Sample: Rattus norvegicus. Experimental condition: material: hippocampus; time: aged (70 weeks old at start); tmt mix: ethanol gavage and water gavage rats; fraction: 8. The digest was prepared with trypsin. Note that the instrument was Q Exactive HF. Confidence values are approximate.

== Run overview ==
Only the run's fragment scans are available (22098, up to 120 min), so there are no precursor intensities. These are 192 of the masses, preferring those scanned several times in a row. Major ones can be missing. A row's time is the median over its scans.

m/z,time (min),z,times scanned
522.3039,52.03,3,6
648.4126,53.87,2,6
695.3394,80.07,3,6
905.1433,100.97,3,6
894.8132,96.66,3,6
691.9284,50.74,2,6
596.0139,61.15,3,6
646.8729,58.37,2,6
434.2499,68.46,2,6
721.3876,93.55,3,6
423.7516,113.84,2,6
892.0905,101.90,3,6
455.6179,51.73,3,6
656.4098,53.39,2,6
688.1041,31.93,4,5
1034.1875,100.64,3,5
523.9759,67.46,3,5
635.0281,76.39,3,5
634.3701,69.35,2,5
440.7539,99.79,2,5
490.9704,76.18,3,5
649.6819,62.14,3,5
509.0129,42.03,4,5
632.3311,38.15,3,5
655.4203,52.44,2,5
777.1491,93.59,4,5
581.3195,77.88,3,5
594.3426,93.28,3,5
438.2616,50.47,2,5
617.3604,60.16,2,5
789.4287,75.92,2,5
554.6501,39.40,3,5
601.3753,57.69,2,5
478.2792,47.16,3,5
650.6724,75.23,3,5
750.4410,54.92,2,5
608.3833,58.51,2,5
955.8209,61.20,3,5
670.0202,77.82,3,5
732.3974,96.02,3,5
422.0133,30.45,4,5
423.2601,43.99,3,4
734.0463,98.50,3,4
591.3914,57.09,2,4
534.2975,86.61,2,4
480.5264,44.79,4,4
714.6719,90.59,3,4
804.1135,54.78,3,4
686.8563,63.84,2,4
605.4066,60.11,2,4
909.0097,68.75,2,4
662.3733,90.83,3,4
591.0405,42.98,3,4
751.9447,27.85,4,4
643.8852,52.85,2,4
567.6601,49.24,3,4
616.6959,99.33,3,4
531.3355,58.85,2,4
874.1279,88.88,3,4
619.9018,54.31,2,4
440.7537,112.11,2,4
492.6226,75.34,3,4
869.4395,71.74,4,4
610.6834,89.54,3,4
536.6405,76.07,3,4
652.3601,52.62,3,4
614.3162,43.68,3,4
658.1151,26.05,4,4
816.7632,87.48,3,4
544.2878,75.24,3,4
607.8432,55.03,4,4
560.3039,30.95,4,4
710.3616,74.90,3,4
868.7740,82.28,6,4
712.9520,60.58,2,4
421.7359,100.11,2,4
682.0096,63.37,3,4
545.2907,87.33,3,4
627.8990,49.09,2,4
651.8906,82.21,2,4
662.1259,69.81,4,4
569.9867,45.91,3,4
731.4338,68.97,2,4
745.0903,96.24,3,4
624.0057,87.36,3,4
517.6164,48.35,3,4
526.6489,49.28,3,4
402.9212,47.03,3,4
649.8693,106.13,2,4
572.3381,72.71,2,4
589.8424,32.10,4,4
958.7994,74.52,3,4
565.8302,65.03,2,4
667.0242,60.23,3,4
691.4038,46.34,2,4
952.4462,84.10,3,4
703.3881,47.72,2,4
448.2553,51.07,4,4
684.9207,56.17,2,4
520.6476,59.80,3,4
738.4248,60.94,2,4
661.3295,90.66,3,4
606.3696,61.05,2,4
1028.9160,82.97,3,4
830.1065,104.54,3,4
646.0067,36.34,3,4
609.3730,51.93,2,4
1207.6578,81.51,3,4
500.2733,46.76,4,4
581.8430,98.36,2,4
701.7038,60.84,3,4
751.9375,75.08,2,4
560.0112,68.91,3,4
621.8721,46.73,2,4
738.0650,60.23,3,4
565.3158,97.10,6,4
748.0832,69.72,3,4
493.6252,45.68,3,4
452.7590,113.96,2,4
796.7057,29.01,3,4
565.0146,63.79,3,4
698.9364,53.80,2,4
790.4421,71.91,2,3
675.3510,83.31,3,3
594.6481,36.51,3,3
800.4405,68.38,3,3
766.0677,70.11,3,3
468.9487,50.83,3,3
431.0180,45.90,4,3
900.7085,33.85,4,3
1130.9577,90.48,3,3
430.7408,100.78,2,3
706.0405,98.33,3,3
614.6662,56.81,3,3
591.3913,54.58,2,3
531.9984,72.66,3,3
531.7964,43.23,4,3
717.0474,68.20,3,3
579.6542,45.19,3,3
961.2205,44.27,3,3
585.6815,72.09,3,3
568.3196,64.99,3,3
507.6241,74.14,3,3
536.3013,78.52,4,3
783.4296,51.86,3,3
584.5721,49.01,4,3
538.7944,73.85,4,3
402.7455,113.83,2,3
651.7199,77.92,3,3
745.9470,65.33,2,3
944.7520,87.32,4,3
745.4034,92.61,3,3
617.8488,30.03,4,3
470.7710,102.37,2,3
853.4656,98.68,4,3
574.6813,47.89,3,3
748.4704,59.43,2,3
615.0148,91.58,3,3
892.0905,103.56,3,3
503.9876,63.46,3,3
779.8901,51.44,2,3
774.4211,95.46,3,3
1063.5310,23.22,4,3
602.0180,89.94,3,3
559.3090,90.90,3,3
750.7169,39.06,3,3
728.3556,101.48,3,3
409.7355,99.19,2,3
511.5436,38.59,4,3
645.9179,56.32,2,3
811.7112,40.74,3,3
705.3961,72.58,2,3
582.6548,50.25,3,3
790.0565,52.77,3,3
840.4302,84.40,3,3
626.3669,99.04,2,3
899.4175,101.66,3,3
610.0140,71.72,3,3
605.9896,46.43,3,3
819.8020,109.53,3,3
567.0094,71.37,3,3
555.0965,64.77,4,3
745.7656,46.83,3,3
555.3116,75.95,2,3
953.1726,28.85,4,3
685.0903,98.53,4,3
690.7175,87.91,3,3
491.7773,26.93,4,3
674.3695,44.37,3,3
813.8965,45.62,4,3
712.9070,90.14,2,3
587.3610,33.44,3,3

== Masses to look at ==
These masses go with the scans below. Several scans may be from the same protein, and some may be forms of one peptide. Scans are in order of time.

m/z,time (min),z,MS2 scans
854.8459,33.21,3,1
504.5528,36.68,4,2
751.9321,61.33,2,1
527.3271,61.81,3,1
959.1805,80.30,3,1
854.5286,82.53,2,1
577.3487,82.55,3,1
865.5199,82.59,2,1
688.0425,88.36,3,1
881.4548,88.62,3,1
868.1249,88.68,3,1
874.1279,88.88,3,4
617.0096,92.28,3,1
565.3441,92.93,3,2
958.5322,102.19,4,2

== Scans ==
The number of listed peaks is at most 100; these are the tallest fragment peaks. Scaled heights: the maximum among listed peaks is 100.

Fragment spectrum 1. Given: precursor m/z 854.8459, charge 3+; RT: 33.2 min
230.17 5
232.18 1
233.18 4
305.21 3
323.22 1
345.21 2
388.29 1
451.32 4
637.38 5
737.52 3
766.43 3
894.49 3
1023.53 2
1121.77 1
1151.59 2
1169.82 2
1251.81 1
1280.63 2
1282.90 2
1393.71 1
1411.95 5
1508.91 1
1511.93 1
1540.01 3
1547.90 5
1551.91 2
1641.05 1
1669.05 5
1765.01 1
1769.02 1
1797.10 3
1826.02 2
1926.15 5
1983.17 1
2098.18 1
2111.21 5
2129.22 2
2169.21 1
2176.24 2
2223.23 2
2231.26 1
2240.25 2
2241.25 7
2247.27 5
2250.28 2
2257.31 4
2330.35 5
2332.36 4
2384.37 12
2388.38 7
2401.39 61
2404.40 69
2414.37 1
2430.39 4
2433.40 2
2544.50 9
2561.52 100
ID: (+304.21)-K(+304.21)K(+304.21)LEQEQEGEK(+304.21)
Conf.: 0.90
Protein: Beta-adducin (Add2, Q05764)
Assigned peaks: 1926.15 b8, 637.38 y3, 1669.05 b6, 1411.95 b4, 451.32 y1, 894.49 y5, 1540.01 b5, 1797.10 b7, 305.21 whole tag, 766.43 y4, 737.52 b1, 1280.63 y8, 1169.82 b2, 1282.90 b3, 1023.53 y6, 1151.59 y7, 1826.02 y10, 1983.17 b9, 1641.05 a6, 1393.71 y9

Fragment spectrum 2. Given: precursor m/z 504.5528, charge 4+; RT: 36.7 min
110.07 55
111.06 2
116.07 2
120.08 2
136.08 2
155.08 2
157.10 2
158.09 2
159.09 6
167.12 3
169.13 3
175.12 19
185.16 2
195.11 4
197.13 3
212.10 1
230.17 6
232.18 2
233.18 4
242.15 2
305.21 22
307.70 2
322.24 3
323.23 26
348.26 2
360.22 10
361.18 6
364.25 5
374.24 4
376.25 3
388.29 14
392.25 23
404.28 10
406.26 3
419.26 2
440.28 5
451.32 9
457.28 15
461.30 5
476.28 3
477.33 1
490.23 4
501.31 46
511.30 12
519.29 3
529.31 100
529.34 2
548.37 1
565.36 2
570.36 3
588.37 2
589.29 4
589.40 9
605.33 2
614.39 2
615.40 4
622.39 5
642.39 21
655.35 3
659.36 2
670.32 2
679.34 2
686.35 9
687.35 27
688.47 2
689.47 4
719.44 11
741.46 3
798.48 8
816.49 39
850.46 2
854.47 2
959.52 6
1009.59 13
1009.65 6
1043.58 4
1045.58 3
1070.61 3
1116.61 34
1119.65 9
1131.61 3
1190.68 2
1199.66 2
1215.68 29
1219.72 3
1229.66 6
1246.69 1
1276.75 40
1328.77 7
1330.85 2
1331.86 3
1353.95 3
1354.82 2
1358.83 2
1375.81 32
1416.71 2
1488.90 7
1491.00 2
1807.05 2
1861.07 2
ID: (+304.21)-SHLVGVK(+304.21)PVEADR
Conf.: 0.99
Protein: Protein transport protein sec16 (Sec16a, A0A8I5ZTA3)
Assigned peaks: 529.31 b2, 110.07 Imm-H, 501.31 a2, 392.25 b1, 305.21 whole tag, 642.39 b3, 175.12 y1, 511.30 b2-18, 686.35 y6, 589.40 GVK(+304.21) internal, 798.48 b5, 361.18 y3, 364.25 a1, 490.23 y4, 589.29 y5, 741.46 b4, 158.09 y1-17, 614.39 a3, 688.47 VGVK(+304.21) internal

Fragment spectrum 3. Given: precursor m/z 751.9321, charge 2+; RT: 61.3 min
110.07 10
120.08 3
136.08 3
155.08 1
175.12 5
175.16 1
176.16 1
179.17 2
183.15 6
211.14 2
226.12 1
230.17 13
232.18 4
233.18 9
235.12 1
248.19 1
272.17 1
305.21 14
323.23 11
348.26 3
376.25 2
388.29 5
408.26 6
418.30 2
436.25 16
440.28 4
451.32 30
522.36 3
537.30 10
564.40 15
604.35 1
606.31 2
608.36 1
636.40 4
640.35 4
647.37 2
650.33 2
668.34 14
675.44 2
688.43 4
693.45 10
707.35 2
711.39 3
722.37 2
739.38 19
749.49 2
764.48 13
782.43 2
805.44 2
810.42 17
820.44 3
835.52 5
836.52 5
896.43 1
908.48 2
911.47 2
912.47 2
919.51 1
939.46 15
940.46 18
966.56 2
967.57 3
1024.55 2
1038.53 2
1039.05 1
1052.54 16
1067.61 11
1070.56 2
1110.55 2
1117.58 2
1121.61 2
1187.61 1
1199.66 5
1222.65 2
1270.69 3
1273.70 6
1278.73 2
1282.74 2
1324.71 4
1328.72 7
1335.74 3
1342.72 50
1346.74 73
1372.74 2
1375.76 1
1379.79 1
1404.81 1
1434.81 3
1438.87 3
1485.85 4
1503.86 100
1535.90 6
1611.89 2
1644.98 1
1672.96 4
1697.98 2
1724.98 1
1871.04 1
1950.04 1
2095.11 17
ID: (+304.21)-MTMAAEIK(+304.21)
Conf.: 0.99
Protein: Ras-related protein Rab-1B (Rab1b, P10536) (or a close relative)
Assigned peaks: 451.32 y1, 739.38 b4, 810.42 b5, 1052.54 b7, 436.25 b1, 564.40 y2, 939.46 b6, 305.21 whole tag, 668.34 b3, 764.48 y4, 1067.61 y7, 537.30 b2, 693.45 y3, 408.26 a1, 836.52 y5 isotope, 835.52 y5, 640.35 a3, 711.39 a4, 966.56 y6, 1024.55 a7, 675.44 y3-18, 650.33 b3-18, 911.47 a6, 782.43 a5

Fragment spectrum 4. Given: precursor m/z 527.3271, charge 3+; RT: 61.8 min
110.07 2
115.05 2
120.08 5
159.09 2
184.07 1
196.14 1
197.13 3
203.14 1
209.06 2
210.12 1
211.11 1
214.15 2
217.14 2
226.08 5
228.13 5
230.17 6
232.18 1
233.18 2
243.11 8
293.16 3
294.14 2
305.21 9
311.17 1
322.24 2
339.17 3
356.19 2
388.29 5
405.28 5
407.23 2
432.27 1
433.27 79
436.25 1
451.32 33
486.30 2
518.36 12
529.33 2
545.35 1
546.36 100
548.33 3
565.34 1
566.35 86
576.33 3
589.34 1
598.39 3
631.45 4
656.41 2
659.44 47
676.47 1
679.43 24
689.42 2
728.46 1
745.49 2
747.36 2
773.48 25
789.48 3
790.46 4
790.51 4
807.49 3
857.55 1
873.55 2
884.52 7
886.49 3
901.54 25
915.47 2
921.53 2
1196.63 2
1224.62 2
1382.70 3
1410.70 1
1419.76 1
ID: (+304.21)-QILNQIDK(+304.21)
Conf.: 0.99
Protein: Alpha-2-HS-glycoprotein (Ahsg, P24090)
Assigned peaks: 546.36 b2, 566.35 y2, 433.27 b1, 659.44 b3, 451.32 y1, 773.48 b4, 901.54 b5, 679.43 y3, 518.36 a2, 305.21 whole tag, 243.11 NQ internal, 884.52 b5-17, 228.13 LN internal, 405.28 a1, 790.46 y4-17, 631.45 a3, 548.33 y2-18, 807.49 y4, 789.48 y4-18, 745.49 a4, 873.55 a5, 921.53 y5, 529.33 b2-17, 356.19 LNQ internal, 565.34 y7-18^2+

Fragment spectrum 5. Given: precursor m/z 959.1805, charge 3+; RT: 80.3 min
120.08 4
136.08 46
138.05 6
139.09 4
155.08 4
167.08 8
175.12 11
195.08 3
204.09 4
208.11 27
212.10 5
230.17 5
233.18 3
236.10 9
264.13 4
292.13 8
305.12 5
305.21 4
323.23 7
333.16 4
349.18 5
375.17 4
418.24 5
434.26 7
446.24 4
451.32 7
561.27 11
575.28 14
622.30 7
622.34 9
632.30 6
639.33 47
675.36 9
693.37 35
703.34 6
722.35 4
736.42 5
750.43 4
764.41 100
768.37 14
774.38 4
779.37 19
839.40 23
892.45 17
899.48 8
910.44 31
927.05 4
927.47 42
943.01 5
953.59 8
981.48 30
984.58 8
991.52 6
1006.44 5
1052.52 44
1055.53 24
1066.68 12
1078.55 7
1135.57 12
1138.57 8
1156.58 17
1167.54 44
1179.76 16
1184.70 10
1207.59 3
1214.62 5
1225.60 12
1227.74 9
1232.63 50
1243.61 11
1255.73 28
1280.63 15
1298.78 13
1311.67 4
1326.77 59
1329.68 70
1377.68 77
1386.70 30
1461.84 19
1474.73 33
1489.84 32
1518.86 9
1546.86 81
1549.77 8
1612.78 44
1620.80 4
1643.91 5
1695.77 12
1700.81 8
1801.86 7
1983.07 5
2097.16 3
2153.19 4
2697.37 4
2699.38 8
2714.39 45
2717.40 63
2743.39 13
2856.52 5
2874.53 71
ID: (+304.21)-SRPPLELSAAYGPPGSVLGFPESSR
Conf.: 0.99
Protein: Protein transport protein sec16 (Sec16a, A0A8I5ZTA3)
Assigned peaks: 1546.86 b12, 1329.68 y13, 1326.77 b10, 1232.63 y12, 136.08 Imm-Y, 1489.84 b11, 1386.70 y14, 1255.73 b9, 779.37 y7, 1461.84 a11, 892.45 y8, 575.28 y5, 1298.78 a10, 1135.57 y11, 175.12 y1, 1184.70 b8, 1227.74 a9, 1518.86 a12, 1549.77 y15, 292.13 AYG internal, 984.58 b6, 1078.55 y10, 991.52 y9, 943.01 b16^2+, 349.18 y3, 1214.62 y12-18, 736.42 b11-18^2+, 1643.91 b13, 1620.80 y16, 722.35 y6, 1311.67 y13-18, 120.08 Imm-F, 305.21 whole tag, 2097.16 b18

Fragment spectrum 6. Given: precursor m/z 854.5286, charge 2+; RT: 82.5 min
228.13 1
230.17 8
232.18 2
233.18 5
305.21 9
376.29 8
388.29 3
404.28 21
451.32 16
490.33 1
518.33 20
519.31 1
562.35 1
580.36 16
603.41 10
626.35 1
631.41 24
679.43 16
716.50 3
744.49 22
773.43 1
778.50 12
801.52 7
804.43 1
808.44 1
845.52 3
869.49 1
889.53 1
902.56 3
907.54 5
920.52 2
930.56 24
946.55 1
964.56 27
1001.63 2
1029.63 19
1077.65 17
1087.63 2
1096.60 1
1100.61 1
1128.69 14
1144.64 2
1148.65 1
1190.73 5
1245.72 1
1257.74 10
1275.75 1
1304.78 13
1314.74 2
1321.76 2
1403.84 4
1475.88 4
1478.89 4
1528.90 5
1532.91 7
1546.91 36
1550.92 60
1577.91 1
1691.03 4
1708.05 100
ID: (+304.21)-VNILGEVVEK(+304.21)
Conf.: 0.99
Protein: Beta-adducin (Add2, Q05764)
Assigned peaks: 1708.05 prec, 964.56 y6, 631.41 b3, 930.56 b6, 744.49 b4, 404.28 b1, 518.33 b2, 1029.63 b7, 1077.65 y7, 580.36 y2, 679.43 y3, 451.32 y1, 1128.69 b8, 1304.78 y9, 778.50 y4, 603.41 a3, 1257.74 b9, 305.21 whole tag, 376.29 a1, 801.52 b5, 907.54 y5, 1190.73 y8, 902.56 a6, 845.52 prec-18^2+, 716.50 a4, 1001.63 a7, 562.35 y2-18, 889.53 y5-18, 490.33 a2, 946.55 y6-18, 228.13 NI internal

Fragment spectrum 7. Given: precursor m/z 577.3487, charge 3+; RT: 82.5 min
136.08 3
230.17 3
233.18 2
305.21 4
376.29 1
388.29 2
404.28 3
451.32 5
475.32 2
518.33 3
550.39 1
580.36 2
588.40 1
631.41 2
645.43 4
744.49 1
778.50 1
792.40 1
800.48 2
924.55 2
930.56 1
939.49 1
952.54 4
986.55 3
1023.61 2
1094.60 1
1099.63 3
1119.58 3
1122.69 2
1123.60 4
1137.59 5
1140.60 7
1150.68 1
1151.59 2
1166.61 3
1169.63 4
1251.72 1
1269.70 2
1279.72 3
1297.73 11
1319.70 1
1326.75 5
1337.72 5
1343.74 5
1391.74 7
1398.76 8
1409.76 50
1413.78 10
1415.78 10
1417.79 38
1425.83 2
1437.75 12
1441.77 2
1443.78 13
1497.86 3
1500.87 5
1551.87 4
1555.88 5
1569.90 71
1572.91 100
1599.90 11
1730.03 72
ID: (+304.21)-VNILGEVVEK(+304.21) with a sodium ion in place of a proton (+21.982 Da) (unlocalised)
Conf.: 0.40
Protein: Beta-adducin (Add2, Q05764), if the peptide is right
Assigned peaks: 1730.03 prec, 1326.75 y9, 451.32 y1, 305.21 whole tag, 952.54 b6, 404.28 b1, 1279.72 b9, 986.55 y6, 1099.63 y7, 518.33 b2, 924.55 a6, 631.41 b3, 1122.69 a8, 580.36 y2, 376.29 a1, 1251.72 a9, 778.50 y4, 1150.68 b8, 744.49 b4

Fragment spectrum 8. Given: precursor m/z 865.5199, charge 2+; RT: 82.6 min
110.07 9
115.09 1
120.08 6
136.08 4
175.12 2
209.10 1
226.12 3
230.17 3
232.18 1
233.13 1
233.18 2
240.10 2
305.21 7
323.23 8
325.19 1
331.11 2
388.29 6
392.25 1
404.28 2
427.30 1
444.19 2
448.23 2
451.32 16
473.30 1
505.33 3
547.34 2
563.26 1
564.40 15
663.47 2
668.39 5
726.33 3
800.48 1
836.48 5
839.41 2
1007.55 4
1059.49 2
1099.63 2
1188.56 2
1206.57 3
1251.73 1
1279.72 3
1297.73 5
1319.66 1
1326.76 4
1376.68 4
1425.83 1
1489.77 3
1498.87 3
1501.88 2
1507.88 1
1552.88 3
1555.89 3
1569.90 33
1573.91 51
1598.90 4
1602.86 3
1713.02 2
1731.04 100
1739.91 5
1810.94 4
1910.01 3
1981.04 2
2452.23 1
ID: unassigned

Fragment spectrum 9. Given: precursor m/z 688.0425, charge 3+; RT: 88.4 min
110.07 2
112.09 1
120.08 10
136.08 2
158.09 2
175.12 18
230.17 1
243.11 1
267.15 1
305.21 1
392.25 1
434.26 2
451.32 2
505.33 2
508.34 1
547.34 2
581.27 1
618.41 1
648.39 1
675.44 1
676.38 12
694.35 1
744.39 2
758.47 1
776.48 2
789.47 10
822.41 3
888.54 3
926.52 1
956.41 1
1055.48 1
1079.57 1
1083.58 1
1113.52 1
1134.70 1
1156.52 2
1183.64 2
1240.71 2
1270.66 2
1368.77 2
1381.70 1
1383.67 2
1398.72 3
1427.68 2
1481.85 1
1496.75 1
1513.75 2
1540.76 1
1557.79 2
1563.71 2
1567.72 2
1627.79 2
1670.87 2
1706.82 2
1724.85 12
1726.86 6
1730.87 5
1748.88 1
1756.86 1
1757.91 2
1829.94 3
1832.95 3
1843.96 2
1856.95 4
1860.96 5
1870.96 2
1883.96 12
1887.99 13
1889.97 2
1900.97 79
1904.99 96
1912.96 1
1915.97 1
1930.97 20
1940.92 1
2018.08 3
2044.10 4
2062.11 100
ID: (+304.21)-SILGTLTVEQIYQDR with a sodium ion in place of a proton (+21.982 Da) (unlocalised)
Conf.: 0.40
Protein: Flotillin-2 (Flot2, Q9Z2S9), if the peptide is right
Assigned peaks: 2062.11 prec, 175.12 y1, 1887.99 b14, 822.41 y6, 1427.68 y12-17, 1368.77 b10, 776.48 b5, 136.08 Imm-Y, 1240.71 b9, 1156.52 y9-17, 505.33 b2, 158.09 y1-17, 1670.87 y14, 1557.79 y13, 1870.96 b14-17, 618.41 b3, 112.09 Imm-R-17, 675.44 b4, 392.25 b1, 956.41 y7-17, 1540.76 y13-17, 305.21 whole tag, 1481.85 b11, 694.35 y5, 581.27 y4, 1055.48 y8-17, 758.47 b5-18

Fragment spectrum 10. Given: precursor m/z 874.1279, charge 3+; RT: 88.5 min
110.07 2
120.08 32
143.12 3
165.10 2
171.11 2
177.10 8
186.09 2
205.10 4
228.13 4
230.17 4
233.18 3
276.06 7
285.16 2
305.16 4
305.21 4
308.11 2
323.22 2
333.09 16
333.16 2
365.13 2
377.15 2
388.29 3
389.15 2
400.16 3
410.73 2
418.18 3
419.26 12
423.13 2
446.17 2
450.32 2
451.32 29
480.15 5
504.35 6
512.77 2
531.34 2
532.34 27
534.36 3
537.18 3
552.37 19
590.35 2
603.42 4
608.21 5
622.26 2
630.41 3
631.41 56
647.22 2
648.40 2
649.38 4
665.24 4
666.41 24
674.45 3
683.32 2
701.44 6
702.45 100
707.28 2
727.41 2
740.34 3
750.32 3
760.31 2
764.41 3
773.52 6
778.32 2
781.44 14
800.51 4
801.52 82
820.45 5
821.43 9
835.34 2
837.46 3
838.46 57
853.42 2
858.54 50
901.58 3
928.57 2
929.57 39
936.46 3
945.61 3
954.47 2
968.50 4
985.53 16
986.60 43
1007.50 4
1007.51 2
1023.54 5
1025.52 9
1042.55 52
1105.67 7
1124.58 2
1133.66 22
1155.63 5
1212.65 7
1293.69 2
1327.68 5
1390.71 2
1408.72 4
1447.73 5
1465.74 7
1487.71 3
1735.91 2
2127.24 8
ID: (+304.21)-NIVAVGAGFC(+57.02)DGLGFGDNTK(+304.21)
Conf.: 0.99
Protein: Glycerol-3-phosphate dehydrogenase [NAD(+)], cytoplasmic (Gpd1, O35077)
Assigned peaks: 702.45 b4, 801.52 b5, 838.46 y5, 631.41 b3, 1042.55 y7, 858.54 b6, 986.60 b8, 929.57 b7, 120.08 Imm-F, 451.32 y1, 532.34 b2, 666.41 y3, 1133.66 b9, 552.37 y2, 333.09 C(+57.02)DG internal, 985.53 y6, 781.44 y4, 419.26 b1, 1025.52 y7-17, 821.43 y5-17, 177.10 GF-28 internal, 1105.67 a9, 276.06 C(+57.02)D internal, 1212.65 y9, 1465.74 b12, 504.35 a2, 773.52 a5, 1155.63 y8, 480.15 GFC(+57.02)D internal, 1327.68 y10, 1447.73 b12-18, 820.45 y5-18, 305.21 whole tag, 205.10 GF internal, 649.38 y3-17, 1408.72 b11, 968.50 y6-17, 228.13 AVG internal, 603.42 a3, 674.45 a4, 1487.71 y11, 901.58 a7, 534.36 y2-18, 143.12 VA-28 internal, 764.41 y4-17, 365.13 GFC(+57.02) internal, 333.16 GAGF internal, 1293.69 b10, 423.13 FC(+57.02)D internal, 648.40 y3-18, 446.17 C(+57.02)DGL internal, 186.09 GAG internal, 308.11 FC(+57.02) internal, 1390.71 b11-18, 171.11 VA internal, 377.15 GFGD internal, 512.77 y7-18^2+, 285.16 VGAG internal, 410.73 y5-18^2+

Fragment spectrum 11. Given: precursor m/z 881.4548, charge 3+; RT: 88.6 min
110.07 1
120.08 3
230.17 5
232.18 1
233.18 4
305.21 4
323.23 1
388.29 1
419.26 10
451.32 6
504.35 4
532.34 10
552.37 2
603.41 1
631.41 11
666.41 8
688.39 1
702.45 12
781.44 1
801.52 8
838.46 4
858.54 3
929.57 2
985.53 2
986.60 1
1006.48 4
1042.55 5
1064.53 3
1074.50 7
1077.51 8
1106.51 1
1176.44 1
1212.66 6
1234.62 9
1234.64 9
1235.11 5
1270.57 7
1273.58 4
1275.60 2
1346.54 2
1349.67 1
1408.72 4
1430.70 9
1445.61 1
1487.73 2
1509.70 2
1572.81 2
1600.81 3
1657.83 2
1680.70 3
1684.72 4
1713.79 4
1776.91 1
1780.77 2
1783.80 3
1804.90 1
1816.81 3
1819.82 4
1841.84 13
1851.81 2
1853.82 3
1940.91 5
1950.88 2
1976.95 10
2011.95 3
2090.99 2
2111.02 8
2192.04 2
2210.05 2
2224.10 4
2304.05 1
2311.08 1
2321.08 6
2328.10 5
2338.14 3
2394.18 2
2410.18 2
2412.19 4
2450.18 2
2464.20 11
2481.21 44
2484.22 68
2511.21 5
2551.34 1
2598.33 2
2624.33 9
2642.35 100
Compared with scan 10, this peptide measures about 21.98 Da heavier. The peaks in common include that scan's y1, y2, y3, y4, y5, y6, y7 and y9. Shifted by that mass: scan 10's b11 to 1430.70, b12 to 1487.73, y10 to 1349.67, y11 to 1509.70.
ID: (+304.21)-NIVAVGAGFC(+57.02)DGLGFGDNTK(+304.21) with a sodium ion in place of a proton (+21.982 Da); the site is not settled
Conf.: 0.90
Protein: Glycerol-3-phosphate dehydrogenase [NAD(+)], cytoplasmic (Gpd1, O35077)
Assigned peaks: 2642.35 prec, 1841.84 y15, 702.45 b4, 631.41 b3, 532.34 b2, 1976.95 b17, 419.26 b1, 1430.70 b11, 2111.02 y18, 801.52 b5, 666.41 y3, 451.32 y1, 1212.66 y9, 1940.91 y16, 1042.55 y7, 1713.79 y13, 2224.10 y19, 504.35 a2, 1006.48 y17^2+, 838.46 y5, 305.21 whole tag, 120.08 Imm-F, 1600.81 b13, 2011.95 y17, 858.54 b6, 1572.81 a13, 552.37 y2, 1509.70 y11, 1657.83 b14, 929.57 b7, 1487.73 b12, 985.53 y6, 2090.99 b18, 2192.04 b19, 1776.91 a15, 1349.67 y10, 986.60 b8, 603.41 a3, 781.44 y4, 1804.90 b15

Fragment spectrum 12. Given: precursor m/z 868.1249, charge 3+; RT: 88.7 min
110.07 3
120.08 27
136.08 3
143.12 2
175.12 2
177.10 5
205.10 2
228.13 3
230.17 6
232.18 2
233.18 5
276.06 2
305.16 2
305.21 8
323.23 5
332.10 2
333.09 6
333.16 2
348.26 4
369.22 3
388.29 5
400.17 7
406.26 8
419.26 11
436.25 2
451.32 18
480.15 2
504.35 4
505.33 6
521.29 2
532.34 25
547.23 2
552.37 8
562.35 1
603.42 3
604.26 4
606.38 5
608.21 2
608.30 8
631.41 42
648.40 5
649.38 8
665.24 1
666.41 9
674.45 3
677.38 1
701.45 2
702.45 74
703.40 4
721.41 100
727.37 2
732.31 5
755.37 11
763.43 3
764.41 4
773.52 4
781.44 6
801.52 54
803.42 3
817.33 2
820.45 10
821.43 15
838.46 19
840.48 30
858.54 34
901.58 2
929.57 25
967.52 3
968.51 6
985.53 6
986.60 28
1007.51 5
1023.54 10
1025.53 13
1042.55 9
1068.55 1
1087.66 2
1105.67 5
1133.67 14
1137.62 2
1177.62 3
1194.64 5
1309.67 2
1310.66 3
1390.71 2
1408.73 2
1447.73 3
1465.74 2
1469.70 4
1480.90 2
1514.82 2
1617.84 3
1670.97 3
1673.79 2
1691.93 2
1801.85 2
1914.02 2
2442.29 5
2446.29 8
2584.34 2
ID: unknown

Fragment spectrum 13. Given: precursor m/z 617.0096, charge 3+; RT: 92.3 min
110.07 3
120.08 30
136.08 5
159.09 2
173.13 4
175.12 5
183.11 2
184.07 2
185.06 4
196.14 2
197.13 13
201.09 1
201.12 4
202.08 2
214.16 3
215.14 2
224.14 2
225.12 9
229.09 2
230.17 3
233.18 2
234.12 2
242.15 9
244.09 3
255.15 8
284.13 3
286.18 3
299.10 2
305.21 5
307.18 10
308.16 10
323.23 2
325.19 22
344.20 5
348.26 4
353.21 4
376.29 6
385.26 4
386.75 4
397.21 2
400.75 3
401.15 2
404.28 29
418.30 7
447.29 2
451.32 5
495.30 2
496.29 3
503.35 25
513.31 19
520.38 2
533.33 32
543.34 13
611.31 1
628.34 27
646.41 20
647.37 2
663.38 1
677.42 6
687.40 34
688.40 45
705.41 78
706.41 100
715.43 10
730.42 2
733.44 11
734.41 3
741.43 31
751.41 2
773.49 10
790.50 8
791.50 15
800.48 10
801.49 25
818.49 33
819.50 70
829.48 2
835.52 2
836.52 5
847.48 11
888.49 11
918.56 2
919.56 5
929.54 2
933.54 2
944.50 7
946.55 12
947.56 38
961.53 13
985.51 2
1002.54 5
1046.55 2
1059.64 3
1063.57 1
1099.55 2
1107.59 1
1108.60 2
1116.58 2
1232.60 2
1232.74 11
ID: (+304.21)-LDLSNNFLDQLPR
Conf.: 0.99
Protein: RCG29987 (Lrtm2, A6IL81)
Assigned peaks: 533.33 b2, 741.43 y6, 120.08 Imm-F, 628.34 y5, 646.41 b3, 513.31 y4, 961.53 b6, 888.49 y7, 847.48 b5, 733.44 b4, 715.43 b4-18, 255.15 y2-17, 944.50 b6-17, 418.30 b1, 305.21 whole tag, 175.12 y1, 1002.54 y8, 385.26 y3, 496.29 y4-17, 829.48 b5-18, 985.51 y8-17, 933.54 a6, 1099.55 y9-17, 1116.58 y9, 1108.60 b7, 495.30 y4-18, 611.31 y5-17

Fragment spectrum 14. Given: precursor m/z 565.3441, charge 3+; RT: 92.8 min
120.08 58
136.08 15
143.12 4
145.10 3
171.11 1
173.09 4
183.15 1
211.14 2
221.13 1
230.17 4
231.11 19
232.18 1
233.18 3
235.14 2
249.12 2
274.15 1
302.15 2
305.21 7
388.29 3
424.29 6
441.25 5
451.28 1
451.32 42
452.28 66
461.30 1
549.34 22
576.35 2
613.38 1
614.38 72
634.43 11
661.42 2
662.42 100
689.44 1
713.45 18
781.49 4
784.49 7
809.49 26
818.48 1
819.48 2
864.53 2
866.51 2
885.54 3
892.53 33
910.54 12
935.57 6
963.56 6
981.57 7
ID: (+304.21)-FPLFTAVYK(+304.21)
Conf.: 0.99
Protein: Glycerol-3-phosphate dehydrogenase [NAD(+)], cytoplasmic (Gpd1, O35077)
Assigned peaks: 662.42 b3, 614.38 y2, 452.28 b1, 120.08 Imm-F, 451.32 y1, 892.53 b5-18, 809.49 b4, 549.34 b2, 231.11 FT-18 internal, 713.45 y3, 136.08 Imm-Y, 910.54 b5, 634.43 a3, 981.57 b6, 305.21 whole tag, 784.49 y4, 424.29 a1, 963.56 b6-18, 781.49 a4, 173.09 TA internal, 143.12 AV-28 internal, 885.54 y5, 145.10 TA-28 internal, 249.12 FT internal, 211.14 PL internal, 183.15 PL-28 internal, 221.13 FT-28 internal, 171.11 AV internal

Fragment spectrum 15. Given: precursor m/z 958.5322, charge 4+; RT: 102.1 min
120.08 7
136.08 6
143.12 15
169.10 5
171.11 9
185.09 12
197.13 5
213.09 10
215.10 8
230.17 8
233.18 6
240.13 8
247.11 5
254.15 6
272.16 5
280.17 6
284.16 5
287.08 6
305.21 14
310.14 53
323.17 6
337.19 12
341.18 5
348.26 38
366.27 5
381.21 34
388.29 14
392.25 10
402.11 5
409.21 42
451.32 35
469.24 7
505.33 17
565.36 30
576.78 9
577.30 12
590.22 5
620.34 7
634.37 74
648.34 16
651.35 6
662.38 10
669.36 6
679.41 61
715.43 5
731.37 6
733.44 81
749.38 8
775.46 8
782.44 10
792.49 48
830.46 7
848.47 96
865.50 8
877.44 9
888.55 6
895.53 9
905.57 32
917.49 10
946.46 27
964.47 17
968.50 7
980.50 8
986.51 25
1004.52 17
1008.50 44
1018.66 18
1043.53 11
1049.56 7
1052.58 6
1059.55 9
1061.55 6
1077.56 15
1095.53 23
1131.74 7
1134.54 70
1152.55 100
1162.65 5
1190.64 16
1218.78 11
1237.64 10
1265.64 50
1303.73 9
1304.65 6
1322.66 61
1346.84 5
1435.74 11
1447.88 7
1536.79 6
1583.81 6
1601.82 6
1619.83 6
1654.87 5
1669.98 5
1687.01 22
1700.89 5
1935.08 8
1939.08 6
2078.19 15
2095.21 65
ID: (+304.21)-SLEVDC(+57.02)SGLGLTTVPPDVPAATQSLLLLNNK(+304.21)
Conf.: 0.99
Protein: RCG29987 (Lrtm2, A6IL81)
Assigned peaks: 1152.55 b8, 848.47 b5, 733.44 b4, 634.37 b3, 1134.54 b8-18, 2095.21 y17, 679.41 y3, 1322.66 b10, 310.14 PPD internal, 1265.64 b9, 792.49 y4, 1008.50 b6, 409.21 VPPD internal, 451.32 y1, 905.57 y5, 565.36 y2, 1095.53 b7, 1687.01 y13, 1018.66 y6, 505.33 b2, 143.12 GL-28 internal, 2078.19 y17-17, 305.21 whole tag, 185.09 PD-28 internal, 577.30 PPDVPA internal, 1435.74 b11, 1218.78 y8, 392.25 b1, 213.09 PD internal, 662.38 y3-17, 1237.64 a9, 171.11 GL internal, 980.50 a6, 775.46 y4-17, 240.13 PAA internal, 215.10 VD internal, 469.24 PAATQ internal, 1447.88 y10, 1131.74 y7, 830.46 b5-18, 1536.79 b12, 254.15 GLT-18 internal, 888.55 y5-17, 1304.65 b10-18, 1619.83 b13-18, 341.18 PAAT internal, 715.43 b4-18, 272.16 GLT internal, 197.13 VP internal, 1346.84 y9, 169.10 PA internal, 1669.98 y13-17

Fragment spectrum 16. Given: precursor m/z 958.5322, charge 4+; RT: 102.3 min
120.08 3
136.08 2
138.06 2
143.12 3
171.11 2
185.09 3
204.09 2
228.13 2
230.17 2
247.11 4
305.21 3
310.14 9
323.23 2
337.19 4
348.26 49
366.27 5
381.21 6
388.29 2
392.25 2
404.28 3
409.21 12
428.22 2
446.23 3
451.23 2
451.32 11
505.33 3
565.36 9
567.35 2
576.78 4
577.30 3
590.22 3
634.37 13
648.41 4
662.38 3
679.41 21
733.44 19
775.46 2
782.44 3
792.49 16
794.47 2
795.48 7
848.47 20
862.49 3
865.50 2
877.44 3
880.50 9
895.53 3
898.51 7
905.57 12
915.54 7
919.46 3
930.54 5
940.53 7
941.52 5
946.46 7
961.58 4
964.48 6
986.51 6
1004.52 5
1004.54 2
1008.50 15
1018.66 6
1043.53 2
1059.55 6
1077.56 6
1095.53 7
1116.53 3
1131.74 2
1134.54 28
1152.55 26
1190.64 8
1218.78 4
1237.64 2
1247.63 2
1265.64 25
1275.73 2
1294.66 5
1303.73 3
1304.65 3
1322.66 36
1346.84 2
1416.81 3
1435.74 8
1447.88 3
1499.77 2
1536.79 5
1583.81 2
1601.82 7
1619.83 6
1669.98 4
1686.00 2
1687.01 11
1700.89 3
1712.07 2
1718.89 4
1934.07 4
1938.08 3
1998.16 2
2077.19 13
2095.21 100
Same precursor as scan 15 and at about the same time. Shared peaks include that scan's y5, y6, y7, y8, y9, y10, y13 and y17.
ID: (+304.21)-SLEVDC(+57.02)SGLGLTTVPPDVPAATQSLLLLNNK(+304.21)
Conf.: 0.99
Protein: RCG29987 (Lrtm2, A6IL81)
Assigned peaks: 2095.21 y17, 1322.66 b10, 1134.54 b8-18, 1152.55 b8, 1265.64 b9, 679.41 y3, 848.47 b5, 733.44 b4, 792.49 y4, 1008.50 b6, 2077.19 y17-18, 634.37 b3, 905.57 y5, 409.21 VPPD internal, 1687.01 y13, 451.32 y1, 310.14 PPD internal, 565.36 y2, 1435.74 b11, 795.48 y12^2+, 1095.53 b7, 1018.66 y6, 1619.83 b13-18, 1536.79 b12, 1294.66 a10, 1718.89 b14-18, 1218.78 y8, 1669.98 y13-17, 305.21 whole tag, 143.12 GL-28 internal, 505.33 b2, 1304.65 b10-18, 1447.88 y10, 577.30 PPDVPA internal, 662.38 y3-17, 775.46 y4-17, 1247.63 b9-18, 1237.64 a9, 1346.84 y9, 1131.74 y7, 1998.16 y16, 171.11 GL internal, 392.25 b1, 228.13 LN internal

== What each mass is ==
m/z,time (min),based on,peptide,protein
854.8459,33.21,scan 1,(+304.21)-K(+304.21)K(+304.21)LEQEQEGEK(+304.21),Add2
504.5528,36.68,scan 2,(+304.21)-SHLVGVK(+304.21)PVEADR,Sec16a
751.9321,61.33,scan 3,(+304.21)-MTMAAEIK(+304.21),Rab1b (or a close relative)
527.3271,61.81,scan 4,(+304.21)-QILNQIDK(+304.21),Ahsg
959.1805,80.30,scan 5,(+304.21)-SRPPLELSAAYGPPGSVLGFPESSR,Sec16a
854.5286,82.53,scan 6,(+304.21)-VNILGEVVEK(+304.21),Add2
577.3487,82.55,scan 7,(+304.21)-VNILGEVVEK(+304.21) with a sodium ion in place of a proton (+21.982 Da); the site is not settled (only a guess),"Add2, if the peptide is right"
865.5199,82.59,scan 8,unlabelled,-
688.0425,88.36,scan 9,"(+304.21)-SILGTLTVEQIYQDR plus a sodium ion in place of a proton (+21.982 Da), site not determined (only a guess)","Flot2, if the peptide is right"
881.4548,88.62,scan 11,"(+304.21)-NIVAVGAGFC(+57.02)DGLGFGDNTK(+304.21) and a sodium ion in place of a proton (+21.982 Da), position not fixed by the fragments",Gpd1
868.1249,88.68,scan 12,unlabelled,-
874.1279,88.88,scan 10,(+304.21)-NIVAVGAGFC(+57.02)DGLGFGDNTK(+304.21),Gpd1
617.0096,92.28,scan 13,(+304.21)-LDLSNNFLDQLPR,Lrtm2
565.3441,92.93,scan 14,(+304.21)-FPLFTAVYK(+304.21),Gpd1
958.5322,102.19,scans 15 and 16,(+304.21)-SLEVDC(+57.02)SGLGLTTVPPDVPAATQSLLLLNNK(+304.21),Lrtm2

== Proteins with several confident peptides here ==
- Scans 1 and 6: 2 peptides of Beta-adducin (Add2, Q05764). These scans cover residues 188-197 and 575-585 of its 725 residues. Scan 7 may belong here too.
- Scans 2 and 5: 2 peptides of Protein transport protein sec16 (Sec16a, A0A8I5ZTA3). These scans cover residues 630-642 and 1976-2000 of its 2366 residues.
- Scans 10, 11 and 14: 2 peptides of Glycerol-3-phosphate dehydrogenase [NAD(+)], cytoplasmic (Gpd1, O35077). These scans cover residues 205-224 and 319-327 of its 349 residues.
- Scans 13, 15 and 16: 2 peptides of RCG29987 (Lrtm2, A6IL81). These scans cover residues 49-79 and 97-109 of its 369 residues.